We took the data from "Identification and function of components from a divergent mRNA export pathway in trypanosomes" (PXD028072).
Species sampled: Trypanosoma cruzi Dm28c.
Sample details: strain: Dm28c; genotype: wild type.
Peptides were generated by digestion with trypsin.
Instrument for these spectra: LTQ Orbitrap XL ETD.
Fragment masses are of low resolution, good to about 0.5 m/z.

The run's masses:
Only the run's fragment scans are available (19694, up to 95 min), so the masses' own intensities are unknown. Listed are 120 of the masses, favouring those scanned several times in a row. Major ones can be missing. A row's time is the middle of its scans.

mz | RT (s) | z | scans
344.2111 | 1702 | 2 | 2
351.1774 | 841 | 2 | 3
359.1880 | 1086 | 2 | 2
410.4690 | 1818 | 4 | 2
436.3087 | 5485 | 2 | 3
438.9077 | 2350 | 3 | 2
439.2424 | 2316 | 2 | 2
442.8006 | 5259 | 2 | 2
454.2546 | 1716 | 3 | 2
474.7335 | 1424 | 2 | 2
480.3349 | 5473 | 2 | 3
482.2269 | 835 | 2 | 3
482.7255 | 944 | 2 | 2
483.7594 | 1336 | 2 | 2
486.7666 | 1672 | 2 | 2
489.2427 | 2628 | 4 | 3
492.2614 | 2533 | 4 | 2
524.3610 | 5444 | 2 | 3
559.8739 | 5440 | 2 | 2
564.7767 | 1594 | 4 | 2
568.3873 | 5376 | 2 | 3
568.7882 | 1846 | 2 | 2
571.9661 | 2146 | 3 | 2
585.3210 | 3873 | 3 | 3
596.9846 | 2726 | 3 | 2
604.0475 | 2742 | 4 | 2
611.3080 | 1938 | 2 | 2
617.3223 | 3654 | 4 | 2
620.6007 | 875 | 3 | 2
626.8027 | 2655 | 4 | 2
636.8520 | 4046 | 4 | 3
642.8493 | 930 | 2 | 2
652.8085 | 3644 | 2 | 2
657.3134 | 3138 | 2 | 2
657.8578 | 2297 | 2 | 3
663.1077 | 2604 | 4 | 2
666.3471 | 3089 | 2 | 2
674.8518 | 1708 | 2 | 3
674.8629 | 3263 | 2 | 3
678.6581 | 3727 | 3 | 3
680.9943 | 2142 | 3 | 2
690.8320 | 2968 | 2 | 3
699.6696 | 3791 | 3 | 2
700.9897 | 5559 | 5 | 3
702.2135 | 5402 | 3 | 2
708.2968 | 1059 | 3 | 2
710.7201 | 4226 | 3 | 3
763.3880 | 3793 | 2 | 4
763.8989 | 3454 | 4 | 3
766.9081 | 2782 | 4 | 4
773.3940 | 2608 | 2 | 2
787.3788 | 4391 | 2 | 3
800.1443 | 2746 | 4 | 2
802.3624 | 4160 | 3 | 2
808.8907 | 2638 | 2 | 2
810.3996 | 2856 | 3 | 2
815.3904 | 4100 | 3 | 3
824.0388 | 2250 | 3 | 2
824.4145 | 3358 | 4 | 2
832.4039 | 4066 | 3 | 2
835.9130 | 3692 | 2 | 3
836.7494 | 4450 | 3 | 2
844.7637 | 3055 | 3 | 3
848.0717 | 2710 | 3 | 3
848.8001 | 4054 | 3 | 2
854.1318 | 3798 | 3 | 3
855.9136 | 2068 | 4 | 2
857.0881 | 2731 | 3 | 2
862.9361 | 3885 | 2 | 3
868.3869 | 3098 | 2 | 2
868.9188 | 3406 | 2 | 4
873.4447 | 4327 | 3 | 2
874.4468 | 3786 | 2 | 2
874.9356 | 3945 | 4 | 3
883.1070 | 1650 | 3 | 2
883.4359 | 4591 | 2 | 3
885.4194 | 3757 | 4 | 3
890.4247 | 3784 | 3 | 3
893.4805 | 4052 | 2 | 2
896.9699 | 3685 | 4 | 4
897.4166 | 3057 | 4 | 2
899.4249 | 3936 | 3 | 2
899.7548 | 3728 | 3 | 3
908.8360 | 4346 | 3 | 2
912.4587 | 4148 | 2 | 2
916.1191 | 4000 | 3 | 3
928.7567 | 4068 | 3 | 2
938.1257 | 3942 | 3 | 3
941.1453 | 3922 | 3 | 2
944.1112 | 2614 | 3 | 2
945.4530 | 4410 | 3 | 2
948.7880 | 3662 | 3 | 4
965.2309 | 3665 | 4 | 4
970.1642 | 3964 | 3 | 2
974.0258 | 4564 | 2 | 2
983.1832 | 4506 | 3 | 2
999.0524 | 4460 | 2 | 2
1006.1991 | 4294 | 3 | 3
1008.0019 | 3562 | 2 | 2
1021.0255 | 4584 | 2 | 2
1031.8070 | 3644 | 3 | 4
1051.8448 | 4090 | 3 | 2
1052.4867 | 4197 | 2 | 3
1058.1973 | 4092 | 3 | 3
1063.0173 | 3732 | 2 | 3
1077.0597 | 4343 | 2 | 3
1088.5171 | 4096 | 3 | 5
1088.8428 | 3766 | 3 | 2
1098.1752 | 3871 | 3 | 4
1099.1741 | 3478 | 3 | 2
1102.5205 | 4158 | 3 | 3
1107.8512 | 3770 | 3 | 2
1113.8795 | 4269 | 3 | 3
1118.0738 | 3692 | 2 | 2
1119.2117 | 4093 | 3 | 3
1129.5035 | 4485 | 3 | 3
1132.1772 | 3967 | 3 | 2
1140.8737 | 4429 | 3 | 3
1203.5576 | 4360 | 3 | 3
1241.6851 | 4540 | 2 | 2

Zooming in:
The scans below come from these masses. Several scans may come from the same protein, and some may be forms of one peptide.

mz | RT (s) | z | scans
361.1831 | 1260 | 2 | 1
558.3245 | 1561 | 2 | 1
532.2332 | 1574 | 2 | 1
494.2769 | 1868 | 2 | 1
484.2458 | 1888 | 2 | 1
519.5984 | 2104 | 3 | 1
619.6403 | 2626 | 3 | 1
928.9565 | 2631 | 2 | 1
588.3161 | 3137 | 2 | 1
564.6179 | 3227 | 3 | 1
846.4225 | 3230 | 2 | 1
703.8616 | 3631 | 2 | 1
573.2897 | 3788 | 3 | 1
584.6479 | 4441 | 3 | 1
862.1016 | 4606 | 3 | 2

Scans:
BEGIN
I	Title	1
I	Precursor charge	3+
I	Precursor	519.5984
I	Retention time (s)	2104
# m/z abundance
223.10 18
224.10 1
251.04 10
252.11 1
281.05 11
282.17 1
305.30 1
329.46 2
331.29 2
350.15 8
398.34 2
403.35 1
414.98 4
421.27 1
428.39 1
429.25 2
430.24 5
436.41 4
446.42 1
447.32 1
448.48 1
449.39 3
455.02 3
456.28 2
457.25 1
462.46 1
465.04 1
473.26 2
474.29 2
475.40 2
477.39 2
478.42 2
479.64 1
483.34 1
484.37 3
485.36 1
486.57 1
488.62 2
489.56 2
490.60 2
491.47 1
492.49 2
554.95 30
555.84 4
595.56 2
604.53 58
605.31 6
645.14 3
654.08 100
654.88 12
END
Suggested sequence: SYVVAELHPDDRR (99%)
Peak identities: 331.29 [y2] | 281.05 [y4^2] | 455.02 [y7^2] | 554.95 [y9^2] | 604.53 [y10^2] | 654.08 [y11^2] | 436.41 [y11^3] | 251.04 [b2] | 350.15 [b3] | 449.39 [b4] | 223.10 [a2]

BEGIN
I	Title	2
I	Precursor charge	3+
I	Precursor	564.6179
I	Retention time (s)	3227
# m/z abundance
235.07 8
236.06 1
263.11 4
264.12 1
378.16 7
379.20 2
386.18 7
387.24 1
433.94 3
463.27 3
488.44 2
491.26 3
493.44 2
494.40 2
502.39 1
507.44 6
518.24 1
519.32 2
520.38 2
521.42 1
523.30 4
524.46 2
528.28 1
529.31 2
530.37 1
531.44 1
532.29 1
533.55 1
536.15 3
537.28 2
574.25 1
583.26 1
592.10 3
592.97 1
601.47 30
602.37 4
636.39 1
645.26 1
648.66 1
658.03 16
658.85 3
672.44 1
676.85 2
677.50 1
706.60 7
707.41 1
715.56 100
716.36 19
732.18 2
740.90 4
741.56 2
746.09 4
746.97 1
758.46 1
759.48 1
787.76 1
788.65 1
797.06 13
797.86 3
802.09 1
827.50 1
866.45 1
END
Suggested sequence: VYDLTSFTELHPGGR (99%)
Peak identities: 386.18 [y4] | 523.30 [y5] | 433.94 [y8^2] | 507.44 [y9^2] | 601.47 [y11^2] | 658.03 [y12^2] | 715.56 [y13^2] | 797.06 [y14^2] | 263.11 [b2] | 378.16 [b3] | 491.26 [b4] | 235.07 [a2] | 463.27 [a4] | 379.20 [b3 13C] | 387.24 [y4 13C]

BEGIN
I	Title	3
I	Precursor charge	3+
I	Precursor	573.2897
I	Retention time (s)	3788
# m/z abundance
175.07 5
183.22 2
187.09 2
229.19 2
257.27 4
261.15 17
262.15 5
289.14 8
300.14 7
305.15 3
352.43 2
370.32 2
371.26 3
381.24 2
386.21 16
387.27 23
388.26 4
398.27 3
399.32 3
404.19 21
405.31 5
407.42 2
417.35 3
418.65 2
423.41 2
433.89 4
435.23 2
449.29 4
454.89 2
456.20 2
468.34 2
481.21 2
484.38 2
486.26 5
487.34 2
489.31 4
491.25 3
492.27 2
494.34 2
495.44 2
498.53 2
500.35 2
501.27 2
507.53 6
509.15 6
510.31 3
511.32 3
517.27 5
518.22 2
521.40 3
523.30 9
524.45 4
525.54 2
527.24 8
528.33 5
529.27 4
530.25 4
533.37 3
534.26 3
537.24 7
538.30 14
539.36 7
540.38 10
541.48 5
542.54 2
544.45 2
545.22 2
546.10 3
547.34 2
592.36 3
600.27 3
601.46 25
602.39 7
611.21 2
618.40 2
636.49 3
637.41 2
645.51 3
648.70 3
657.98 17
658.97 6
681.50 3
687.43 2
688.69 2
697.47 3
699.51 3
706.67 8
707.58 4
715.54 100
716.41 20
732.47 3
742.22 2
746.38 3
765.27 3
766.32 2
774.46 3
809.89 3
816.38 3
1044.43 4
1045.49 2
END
Relative to scan 2, this peptide measures about 26.02 Da heavier. Shared peaks include that scan's y4, y5 and y11^2. Shifted by that mass: scan 2's b3 to 404.19, b4 to 517.27.
Suggested sequence: (+26.02)-VYDLTSFTELHPGGR (80%)
Peak identities: 175.07 [y1] | 386.21 [y4] | 523.30 [y5] | 601.46 [y11^2] | 404.19 [b3] | 517.27 [b4] | 600.27 [b5-H2O] | 261.15 [a2] | 657.98 [y12^2 or b11-H2O^2] | 715.54 [y13^2 or b12^2] | 405.31 [b3 13C] | 518.22 [b4 13C] | 524.45 [y5 13C]

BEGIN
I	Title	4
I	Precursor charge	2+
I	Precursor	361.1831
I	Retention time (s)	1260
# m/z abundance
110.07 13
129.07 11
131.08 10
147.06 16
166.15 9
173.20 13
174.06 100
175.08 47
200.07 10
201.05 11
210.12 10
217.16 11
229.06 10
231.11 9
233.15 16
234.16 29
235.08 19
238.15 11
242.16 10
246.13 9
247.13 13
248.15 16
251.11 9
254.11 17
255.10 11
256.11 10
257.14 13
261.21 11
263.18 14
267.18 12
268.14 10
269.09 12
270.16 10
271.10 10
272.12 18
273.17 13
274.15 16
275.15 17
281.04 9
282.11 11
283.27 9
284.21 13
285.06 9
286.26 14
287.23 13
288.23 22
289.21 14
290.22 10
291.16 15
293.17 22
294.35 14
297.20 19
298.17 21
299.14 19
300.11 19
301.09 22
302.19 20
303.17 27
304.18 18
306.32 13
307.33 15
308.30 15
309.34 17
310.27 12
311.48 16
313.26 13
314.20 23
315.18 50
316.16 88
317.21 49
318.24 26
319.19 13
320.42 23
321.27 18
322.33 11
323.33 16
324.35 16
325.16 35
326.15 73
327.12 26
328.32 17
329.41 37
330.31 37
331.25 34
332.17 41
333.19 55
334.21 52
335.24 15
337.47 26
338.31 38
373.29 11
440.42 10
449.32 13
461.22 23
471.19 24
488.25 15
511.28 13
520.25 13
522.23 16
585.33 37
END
Suggested sequence: none found

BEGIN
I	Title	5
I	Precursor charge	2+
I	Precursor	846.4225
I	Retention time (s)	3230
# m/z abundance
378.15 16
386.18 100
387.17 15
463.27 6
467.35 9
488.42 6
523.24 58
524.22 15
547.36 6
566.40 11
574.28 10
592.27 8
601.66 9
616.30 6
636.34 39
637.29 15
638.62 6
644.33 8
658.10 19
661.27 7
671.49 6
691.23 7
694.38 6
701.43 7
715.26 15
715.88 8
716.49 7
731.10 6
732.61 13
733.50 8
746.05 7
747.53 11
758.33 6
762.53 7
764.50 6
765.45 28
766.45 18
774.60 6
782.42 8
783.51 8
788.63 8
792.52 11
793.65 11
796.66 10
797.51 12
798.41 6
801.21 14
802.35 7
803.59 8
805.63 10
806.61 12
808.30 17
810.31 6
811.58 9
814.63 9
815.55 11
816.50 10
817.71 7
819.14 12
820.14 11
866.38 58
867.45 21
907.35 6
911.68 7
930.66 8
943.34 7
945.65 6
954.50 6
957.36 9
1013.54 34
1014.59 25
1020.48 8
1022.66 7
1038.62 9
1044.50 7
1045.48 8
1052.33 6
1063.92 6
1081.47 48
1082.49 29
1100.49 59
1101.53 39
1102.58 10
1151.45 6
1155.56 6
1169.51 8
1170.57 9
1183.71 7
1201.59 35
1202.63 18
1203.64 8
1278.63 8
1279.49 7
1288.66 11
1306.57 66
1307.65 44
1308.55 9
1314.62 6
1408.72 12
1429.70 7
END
The same neutral mass as scan 2, in a different charge state and at about the same time. The peaks in common include that scan's b3, y4, y5, y12^2 and y13^2.
Suggested sequence: VYDLTSFTELHPGGR (99%)
Peak identities: 386.18 [y4] | 523.24 [y5] | 636.34 [y6] | 765.45 [y7] | 866.38 [y8] | 1013.54 [y9] | 1100.49 [y10] | 1201.59 [y11] | 1314.62 [y12] | 658.10 [y12^2] | 1429.70 [y13] | 715.26 [y13^2] | 378.15 [b3] | 592.27 [b5] | 1169.51 [b10] | 1306.57 [b11] | 574.28 [b5-H2O] | 661.27 [b6-H2O] | 808.30 [b7-H2O] | 1151.45 [b10-H2O] | 1288.66 [b11-H2O] | 463.27 [a4] | 1278.63 [a11] | 387.17 [y4 13C] | 524.22 [y5 13C] | 637.29 [y6 13C] | 867.45 [y8 13C] | 1014.59 [y9 13C] | 1101.53 [y10 13C] | 1202.63 [y11 13C] | 1307.65 [b11 13C]

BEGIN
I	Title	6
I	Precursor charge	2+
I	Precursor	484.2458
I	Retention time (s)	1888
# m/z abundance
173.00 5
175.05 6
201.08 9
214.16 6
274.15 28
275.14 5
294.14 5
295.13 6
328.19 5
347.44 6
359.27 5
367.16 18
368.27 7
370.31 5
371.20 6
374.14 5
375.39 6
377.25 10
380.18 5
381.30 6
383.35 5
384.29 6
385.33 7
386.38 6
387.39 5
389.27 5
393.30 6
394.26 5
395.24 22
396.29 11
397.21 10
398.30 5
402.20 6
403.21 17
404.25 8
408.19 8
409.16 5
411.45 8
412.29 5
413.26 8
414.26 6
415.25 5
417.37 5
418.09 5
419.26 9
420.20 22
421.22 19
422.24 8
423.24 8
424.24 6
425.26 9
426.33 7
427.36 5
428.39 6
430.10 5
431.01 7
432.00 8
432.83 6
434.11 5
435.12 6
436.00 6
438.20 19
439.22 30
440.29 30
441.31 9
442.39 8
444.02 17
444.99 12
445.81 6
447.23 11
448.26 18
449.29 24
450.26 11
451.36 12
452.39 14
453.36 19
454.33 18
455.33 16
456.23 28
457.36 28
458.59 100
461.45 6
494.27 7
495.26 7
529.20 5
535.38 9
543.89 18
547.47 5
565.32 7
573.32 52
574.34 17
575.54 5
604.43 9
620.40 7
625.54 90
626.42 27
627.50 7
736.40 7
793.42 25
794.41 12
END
Suggested sequence: SSGYVAEVR (99%)
Peak identities: 274.15 [y2] | 403.21 [y3] | 573.32 [y5] | 736.40 [y6] | 793.42 [y7] | 395.24 [b4] | 494.27 [b5] | 565.32 [b6] | 456.23 [y4-H2O] | 214.16 [b3-H2O] | 574.34 [y5 13C] | 794.41 [y7 13C]

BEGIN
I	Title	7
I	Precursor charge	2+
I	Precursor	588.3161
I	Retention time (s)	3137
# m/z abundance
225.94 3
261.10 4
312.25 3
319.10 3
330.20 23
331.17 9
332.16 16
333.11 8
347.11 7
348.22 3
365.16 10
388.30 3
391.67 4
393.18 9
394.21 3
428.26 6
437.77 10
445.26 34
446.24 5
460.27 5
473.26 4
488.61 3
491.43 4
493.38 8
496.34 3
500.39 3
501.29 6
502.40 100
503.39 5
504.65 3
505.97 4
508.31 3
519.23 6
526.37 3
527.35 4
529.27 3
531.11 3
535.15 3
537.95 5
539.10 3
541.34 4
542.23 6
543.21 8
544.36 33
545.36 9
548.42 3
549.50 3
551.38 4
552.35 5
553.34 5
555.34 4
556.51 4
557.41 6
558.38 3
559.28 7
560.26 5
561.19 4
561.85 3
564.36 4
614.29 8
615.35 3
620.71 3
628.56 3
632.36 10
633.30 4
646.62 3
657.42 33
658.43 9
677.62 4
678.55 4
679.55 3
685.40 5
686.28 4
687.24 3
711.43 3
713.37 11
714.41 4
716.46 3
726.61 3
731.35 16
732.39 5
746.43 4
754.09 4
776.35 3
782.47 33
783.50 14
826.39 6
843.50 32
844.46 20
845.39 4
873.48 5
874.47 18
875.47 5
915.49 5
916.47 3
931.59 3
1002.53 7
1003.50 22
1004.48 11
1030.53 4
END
Suggested sequence: TAC(+57.02)WLVIANK (99%)
Peak identities: 261.10 [y2] | 332.16 [y3] | 445.26 [y4] | 544.36 [y5] | 657.42 [y6] | 843.50 [y7] | 1003.50 [y8] | 502.40 [y8^2] | 519.23 [b4] | 632.36 [b5] | 731.35 [b6] | 844.46 [b7] | 915.49 [b8] | 428.26 [y4-NH3] | 527.35 [y5-NH3] | 614.29 [b5-H2O] | 713.37 [b6-H2O] | 446.24 [y4 13C] | 545.36 [y5 13C] | 615.35 [b5-H2O 13C] | 633.30 [b5 13C] | 658.43 [y6 13C] | 714.41 [b6-H2O 13C] | 732.39 [b6 13C] | 845.39 [b7 13C] | 916.47 [b8 13C] | 1004.48 [y8 13C]

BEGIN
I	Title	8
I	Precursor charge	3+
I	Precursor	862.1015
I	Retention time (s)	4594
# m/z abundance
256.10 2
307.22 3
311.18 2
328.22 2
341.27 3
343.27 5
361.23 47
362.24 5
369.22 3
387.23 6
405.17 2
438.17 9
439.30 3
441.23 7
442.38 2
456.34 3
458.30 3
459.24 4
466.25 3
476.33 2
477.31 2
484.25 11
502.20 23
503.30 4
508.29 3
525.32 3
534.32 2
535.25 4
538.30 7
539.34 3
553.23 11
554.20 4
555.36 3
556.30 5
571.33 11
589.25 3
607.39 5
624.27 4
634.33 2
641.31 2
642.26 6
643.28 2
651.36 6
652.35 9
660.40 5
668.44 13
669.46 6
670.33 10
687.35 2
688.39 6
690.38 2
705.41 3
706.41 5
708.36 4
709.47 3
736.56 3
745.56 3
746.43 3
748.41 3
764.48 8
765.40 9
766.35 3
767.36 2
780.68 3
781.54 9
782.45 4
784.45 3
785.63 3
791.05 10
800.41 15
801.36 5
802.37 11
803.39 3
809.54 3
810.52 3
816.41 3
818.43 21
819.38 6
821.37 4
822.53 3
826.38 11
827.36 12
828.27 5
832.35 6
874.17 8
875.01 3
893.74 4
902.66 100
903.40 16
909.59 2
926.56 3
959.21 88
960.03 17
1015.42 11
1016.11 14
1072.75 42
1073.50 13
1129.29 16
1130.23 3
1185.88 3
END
Suggested sequence: DVLLNLIGADATDAFEAVQHSDAAK (90%)
Peak identities: 926.56 [y9] | 874.17 [y17^2] | 902.66 [y18^2] | 959.21 [y19^2] | 1015.42 [y20^2] | 1072.75 [y21^2] | 1129.29 [y22^2] | 791.05 [y23^3] | 328.22 [b3] | 441.23 [b4] | 668.44 [b6] | 781.54 [b7] | 909.59 [b9] | 765.40 [b15^2] | 442.38 [b4 13C] | 669.46 [b6 13C] | 782.45 [b7 13C]

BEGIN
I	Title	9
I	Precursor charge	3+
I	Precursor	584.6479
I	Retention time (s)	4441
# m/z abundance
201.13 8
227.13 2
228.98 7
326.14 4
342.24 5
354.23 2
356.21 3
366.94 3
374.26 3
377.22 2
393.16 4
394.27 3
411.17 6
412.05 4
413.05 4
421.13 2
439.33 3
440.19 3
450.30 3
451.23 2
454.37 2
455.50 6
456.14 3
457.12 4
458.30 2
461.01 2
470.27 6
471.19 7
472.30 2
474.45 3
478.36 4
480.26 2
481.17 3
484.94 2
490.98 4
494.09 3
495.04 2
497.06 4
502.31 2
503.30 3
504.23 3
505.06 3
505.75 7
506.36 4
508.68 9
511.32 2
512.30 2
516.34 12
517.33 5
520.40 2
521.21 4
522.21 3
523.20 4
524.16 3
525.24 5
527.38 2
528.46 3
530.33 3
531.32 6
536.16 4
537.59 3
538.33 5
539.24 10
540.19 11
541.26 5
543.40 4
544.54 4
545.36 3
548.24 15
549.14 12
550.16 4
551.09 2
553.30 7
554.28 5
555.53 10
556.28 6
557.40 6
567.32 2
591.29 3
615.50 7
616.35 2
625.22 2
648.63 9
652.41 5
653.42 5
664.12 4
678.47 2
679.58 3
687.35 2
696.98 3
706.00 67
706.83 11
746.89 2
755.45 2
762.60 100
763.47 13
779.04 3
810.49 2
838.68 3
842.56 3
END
Suggested sequence: DLIDDAVTVVQHISAR (99%)
Peak identities: 555.53 [y10^2] | 648.63 [y12^2] | 706.00 [y13^2] | 762.60 [y14^2] | 508.68 [y14^3] | 342.24 [b3] | 201.13 [a2]

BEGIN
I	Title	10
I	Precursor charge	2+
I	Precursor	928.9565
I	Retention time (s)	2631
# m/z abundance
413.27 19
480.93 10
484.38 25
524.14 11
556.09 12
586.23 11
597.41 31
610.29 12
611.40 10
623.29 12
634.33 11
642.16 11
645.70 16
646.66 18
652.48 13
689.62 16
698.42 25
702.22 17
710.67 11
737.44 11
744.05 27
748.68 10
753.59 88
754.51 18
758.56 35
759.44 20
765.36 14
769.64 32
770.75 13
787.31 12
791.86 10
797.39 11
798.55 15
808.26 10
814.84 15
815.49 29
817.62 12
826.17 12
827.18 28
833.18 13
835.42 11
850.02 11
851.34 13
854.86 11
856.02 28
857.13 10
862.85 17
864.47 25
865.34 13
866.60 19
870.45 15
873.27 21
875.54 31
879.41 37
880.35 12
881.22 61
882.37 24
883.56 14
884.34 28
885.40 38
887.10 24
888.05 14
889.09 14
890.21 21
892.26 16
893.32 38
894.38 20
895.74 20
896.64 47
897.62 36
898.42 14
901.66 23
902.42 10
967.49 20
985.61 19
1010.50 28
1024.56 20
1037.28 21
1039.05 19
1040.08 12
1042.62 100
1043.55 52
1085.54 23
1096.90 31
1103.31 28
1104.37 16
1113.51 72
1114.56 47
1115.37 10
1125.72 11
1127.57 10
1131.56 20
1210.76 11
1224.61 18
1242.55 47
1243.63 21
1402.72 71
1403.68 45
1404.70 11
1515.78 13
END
Suggested sequence: EVLLC(+57.02)EAGTDATLAHEK (99%)
Peak identities: 413.27 [y3] | 484.38 [y4] | 597.41 [y5] | 698.42 [y6] | 769.64 [y7] | 884.34 [y8] | 985.61 [y9] | 1042.62 [y10] | 1113.51 [y11] | 1242.55 [y12] | 1402.72 [y13] | 1515.78 [y14] | 758.56 [y14^2] | 815.49 [b7] | 797.39 [b7-H2O] | 770.75 [y7 13C] | 1043.55 [y10 13C] | 1114.56 [y11 13C] | 1243.63 [y12 13C] | 1403.68 [y13 13C]

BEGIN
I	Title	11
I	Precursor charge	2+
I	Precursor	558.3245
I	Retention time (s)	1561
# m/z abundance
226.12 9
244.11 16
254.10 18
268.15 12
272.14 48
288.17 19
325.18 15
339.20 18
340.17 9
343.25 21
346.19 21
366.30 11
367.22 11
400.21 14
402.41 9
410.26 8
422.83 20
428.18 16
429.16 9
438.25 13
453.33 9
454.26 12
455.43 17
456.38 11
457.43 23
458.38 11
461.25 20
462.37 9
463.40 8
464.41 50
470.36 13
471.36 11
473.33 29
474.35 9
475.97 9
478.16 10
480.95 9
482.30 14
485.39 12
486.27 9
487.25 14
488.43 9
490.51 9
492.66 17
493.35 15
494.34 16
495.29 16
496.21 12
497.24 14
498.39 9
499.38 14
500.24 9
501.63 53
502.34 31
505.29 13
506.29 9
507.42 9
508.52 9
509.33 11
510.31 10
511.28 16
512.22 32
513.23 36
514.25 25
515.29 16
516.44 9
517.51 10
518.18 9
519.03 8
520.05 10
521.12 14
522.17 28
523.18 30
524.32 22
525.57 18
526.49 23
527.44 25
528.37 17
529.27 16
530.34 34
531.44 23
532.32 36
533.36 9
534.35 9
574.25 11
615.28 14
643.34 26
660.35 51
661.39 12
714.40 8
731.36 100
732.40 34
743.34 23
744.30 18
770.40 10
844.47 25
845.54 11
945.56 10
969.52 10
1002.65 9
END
Suggested sequence: IGTLAQADAKK (99%)
Peak identities: 346.19 [y3] | 461.25 [y4] | 532.32 [y5] | 660.35 [y6] | 731.36 [y7] | 844.47 [y8] | 945.56 [y9] | 501.63 [y10^2] | 272.14 [b3] | 770.40 [b8] | 969.52 [b10] | 643.34 [y6-NH3] | 714.40 [y7-NH3] | 254.10 [b3-H2O] | 367.22 [b4-H2O] | 438.25 [b5-H2O] | 244.11 [a3] | 533.36 [y5 13C] | 661.39 [y6 13C] | 732.40 [y7 13C] | 845.54 [y8 13C]

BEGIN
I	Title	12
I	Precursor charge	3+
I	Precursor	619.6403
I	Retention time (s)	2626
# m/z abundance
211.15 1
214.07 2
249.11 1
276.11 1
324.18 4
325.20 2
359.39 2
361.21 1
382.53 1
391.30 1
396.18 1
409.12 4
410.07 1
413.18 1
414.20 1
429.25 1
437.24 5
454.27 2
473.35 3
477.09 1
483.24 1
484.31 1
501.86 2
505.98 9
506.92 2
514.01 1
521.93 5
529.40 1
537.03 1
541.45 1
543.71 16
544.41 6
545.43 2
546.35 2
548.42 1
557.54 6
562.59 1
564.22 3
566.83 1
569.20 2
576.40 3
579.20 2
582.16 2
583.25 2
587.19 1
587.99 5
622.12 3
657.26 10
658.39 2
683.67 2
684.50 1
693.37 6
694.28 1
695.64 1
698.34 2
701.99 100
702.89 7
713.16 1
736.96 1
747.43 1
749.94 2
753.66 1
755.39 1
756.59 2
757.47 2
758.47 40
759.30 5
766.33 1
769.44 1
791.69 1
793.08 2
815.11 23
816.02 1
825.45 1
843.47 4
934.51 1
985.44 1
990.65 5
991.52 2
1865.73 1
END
Suggested sequence: EVLLC(+57.02)EAGTDATLAHEK (99%)
Peak identities: 521.93 [y10^2] | 557.54 [y11^2] | 701.99 [y13^2] | 758.47 [y14^2] | 505.98 [y14^3] | 815.11 [y15^2] | 543.71 [y15^3] | 579.20 [y5-H2O] | 324.18 [b3-H2O]

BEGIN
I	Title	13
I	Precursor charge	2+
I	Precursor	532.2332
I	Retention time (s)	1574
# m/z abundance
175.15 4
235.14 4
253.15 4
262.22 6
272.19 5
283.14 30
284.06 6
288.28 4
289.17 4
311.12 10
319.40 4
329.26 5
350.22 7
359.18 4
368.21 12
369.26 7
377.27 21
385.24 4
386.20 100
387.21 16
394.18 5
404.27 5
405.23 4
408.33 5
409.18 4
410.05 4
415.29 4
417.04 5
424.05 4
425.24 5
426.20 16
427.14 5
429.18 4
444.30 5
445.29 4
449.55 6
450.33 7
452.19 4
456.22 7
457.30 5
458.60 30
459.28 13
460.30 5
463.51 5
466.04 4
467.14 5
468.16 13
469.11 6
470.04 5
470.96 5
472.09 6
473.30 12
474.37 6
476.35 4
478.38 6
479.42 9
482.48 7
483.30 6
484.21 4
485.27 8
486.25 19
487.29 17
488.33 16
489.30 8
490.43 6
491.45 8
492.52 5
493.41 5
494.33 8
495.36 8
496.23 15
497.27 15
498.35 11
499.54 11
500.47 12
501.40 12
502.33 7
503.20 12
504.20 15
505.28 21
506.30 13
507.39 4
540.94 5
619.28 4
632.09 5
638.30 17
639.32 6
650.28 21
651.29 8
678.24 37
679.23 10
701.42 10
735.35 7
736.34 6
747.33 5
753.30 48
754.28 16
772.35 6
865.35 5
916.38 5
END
Suggested sequence: FYDDHPGGR (99%)
Peak identities: 175.15 [y1] | 289.17 [y3] | 386.20 [y4] | 638.30 [y6] | 753.30 [y7] | 377.27 [y7^2] | 916.38 [y8] | 458.60 [y8^2] | 311.12 [b2] | 426.20 [b3] | 678.24 [b5] | 505.28 [y5-H2O] | 735.35 [y7-H2O] | 283.14 [a2] | 650.28 [a5] | 368.21 [y4-H2O or y7-H2O^2] | 387.21 [y4 13C] | 427.14 [b3 13C] | 639.32 [y6 13C] | 679.23 [b5 13C] | 754.28 [y7 13C]

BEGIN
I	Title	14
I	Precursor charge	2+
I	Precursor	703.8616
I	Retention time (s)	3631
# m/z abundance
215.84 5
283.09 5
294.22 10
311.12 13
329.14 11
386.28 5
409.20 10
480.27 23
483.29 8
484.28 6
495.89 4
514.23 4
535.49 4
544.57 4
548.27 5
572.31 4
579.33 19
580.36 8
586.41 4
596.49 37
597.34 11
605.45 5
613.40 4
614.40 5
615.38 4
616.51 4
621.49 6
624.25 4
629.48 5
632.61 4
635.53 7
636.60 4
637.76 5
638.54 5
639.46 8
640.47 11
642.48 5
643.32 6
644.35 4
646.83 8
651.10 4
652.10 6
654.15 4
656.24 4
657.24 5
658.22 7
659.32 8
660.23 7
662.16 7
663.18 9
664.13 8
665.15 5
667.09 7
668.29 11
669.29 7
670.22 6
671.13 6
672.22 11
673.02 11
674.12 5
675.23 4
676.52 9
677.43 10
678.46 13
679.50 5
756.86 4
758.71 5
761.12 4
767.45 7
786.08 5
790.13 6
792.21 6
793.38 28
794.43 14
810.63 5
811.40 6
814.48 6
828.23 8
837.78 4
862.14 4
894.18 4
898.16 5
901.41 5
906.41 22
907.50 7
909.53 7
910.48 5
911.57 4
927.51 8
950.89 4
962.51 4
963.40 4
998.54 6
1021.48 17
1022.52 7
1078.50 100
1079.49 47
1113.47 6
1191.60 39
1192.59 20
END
Suggested sequence: NTIGDLDVVADFK (99%)
Peak identities: 294.22 [y2] | 409.20 [y3] | 480.27 [y4] | 579.33 [y5] | 678.46 [y6] | 793.38 [y7] | 906.41 [y8] | 1021.48 [y9] | 1078.50 [y10] | 1191.60 [y11] | 596.49 [y11^2] | 329.14 [b3] | 386.28 [b4] | 614.40 [b6] | 927.51 [b9] | 998.54 [b10] | 1113.47 [b11] | 311.12 [b3-H2O] | 811.40 [b8-NH3] | 909.53 [b9-H2O] | 580.36 [y5 13C] | 679.50 [y6 13C] | 794.43 [y7 13C] | 907.50 [y8 13C] | 1022.52 [y9 13C] | 1079.49 [y10 13C] | 1192.59 [y11 13C]

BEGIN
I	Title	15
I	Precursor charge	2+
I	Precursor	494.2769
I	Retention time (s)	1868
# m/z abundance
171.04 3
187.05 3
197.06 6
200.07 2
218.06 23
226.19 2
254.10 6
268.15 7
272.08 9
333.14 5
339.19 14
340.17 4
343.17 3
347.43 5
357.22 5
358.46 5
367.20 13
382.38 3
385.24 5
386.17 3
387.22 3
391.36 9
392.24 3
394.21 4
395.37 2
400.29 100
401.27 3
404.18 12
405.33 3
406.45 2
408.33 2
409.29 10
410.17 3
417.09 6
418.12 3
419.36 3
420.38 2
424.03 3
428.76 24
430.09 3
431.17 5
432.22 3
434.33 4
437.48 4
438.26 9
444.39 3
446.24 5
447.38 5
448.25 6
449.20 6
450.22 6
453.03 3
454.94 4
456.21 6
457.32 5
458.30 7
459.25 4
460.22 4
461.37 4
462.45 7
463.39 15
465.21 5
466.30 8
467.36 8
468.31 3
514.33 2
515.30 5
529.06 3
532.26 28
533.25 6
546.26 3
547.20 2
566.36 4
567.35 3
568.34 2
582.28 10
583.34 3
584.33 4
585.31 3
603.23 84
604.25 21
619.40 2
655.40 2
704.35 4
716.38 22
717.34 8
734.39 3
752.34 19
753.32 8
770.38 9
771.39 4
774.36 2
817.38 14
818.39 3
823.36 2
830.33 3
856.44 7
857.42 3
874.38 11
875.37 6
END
Compared with scan 11, this peptide measures about 128.10 Da lighter. Shared peaks include that scan's b3 and b8. Shifted by that mass: that scan's y3 to 218.06 (y2 here), y4 to 333.14 (y3 here), y5 to 404.18 (y4 here), y6 to 532.26 (y5 here), y7 to 603.23 (y6 here).
Suggested sequence: IGTLAQADAK (99%)
Peak identities: 218.06 [y2] | 333.14 [y3] | 404.18 [y4] | 532.26 [y5] | 603.23 [y6] | 716.38 [y7] | 817.38 [y8] | 409.29 [y8^2] | 874.38 [y9] | 171.04 [b2] | 272.08 [b3] | 385.24 [b4] | 456.21 [b5] | 584.33 [b6] | 655.40 [b7] | 770.38 [b8] | 200.07 [y2-H2O] | 400.29 [y8-H2O^2] | 856.44 [y9-H2O] | 428.76 [y9-H2O^2] | 254.10 [b3-H2O] | 367.20 [b4-H2O] | 438.26 [b5-H2O] | 566.36 [b6-H2O] | 752.34 [b8-H2O] | 823.36 [b9-H2O] | 357.22 [a4] | 405.33 [y4 13C] | 533.25 [y5 13C] | 604.25 [y6 13C] | 717.34 [y7 13C] | 771.39 [b8 13C] | 818.39 [y8 13C] | 875.37 [y9 13C]

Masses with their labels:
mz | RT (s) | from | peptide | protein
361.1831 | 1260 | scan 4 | no label | -
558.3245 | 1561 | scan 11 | IGTLAQADAKK | Putative cytochrome b-domain protein (A0A2V2VBH8)
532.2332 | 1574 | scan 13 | FYDDHPGGR | Putative cytochrome b-domain protein (A0A2V2VBH8)
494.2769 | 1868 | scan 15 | IGTLAQADAK | Putative cytochrome b-domain protein (A0A2V2VBH8)
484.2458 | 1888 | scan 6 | SSGYVAEVR | Serine aminopeptidase S33 domain-containing protein (V5BD21)
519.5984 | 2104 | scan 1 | SYVVAELHPDDRR | Putative cytochrome b-domain protein (A0A2V2VBH8)
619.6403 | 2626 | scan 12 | EVLLC(+57.02)EAGTDATLAHEK | Putative cytochrome b-domain protein (A0A2V2VBH8)
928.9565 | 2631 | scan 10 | EVLLC(+57.02)EAGTDATLAHEK | Putative cytochrome b-domain protein (A0A2V2VBH8)
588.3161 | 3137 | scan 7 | TAC(+57.02)WLVIANK | Putative cytochrome b-domain protein (A0A2V2VBH8)
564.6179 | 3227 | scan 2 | VYDLTSFTELHPGGR | Putative cytochrome b-domain protein (A0A2V2VBH8)
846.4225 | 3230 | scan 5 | VYDLTSFTELHPGGR | Putative cytochrome b-domain protein (A0A2V2VBH8)
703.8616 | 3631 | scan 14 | NTIGDLDVVADFK | Serine aminopeptidase S33 domain-containing protein (V5BD21)
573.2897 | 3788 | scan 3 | (+26.02)-VYDLTSFTELHPGGR (uncertain) | Putative cytochrome b-domain protein (A0A2V2VBH8), if the peptide is right
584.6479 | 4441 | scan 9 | DLIDDAVTVVQHISAR | Serine aminopeptidase S33 domain-containing protein (V5BD21)
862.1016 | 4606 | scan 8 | DVLLNLIGADATDAFEAVQHSDAAK | Putative cytochrome b-domain protein (A0A2V2VBH8)

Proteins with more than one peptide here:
- Scans 1, 2, 5, 7, 8, 10, 11, 12, 13 and 15: 8 peptides of Putative cytochrome b-domain protein (C4B63_34g372, A0A2V2VBH8). These scans cover residues 34-67, 75-85, 103-144 and 157-169 of its 223 residues. Scan 3 may belong here too.
- Scans 6, 9 and 14: 3 peptides of Serine aminopeptidase S33 domain-containing protein (TCDM_00223, V5BD21). These scans cover residues 233-257 and 320-332 of its 407 residues.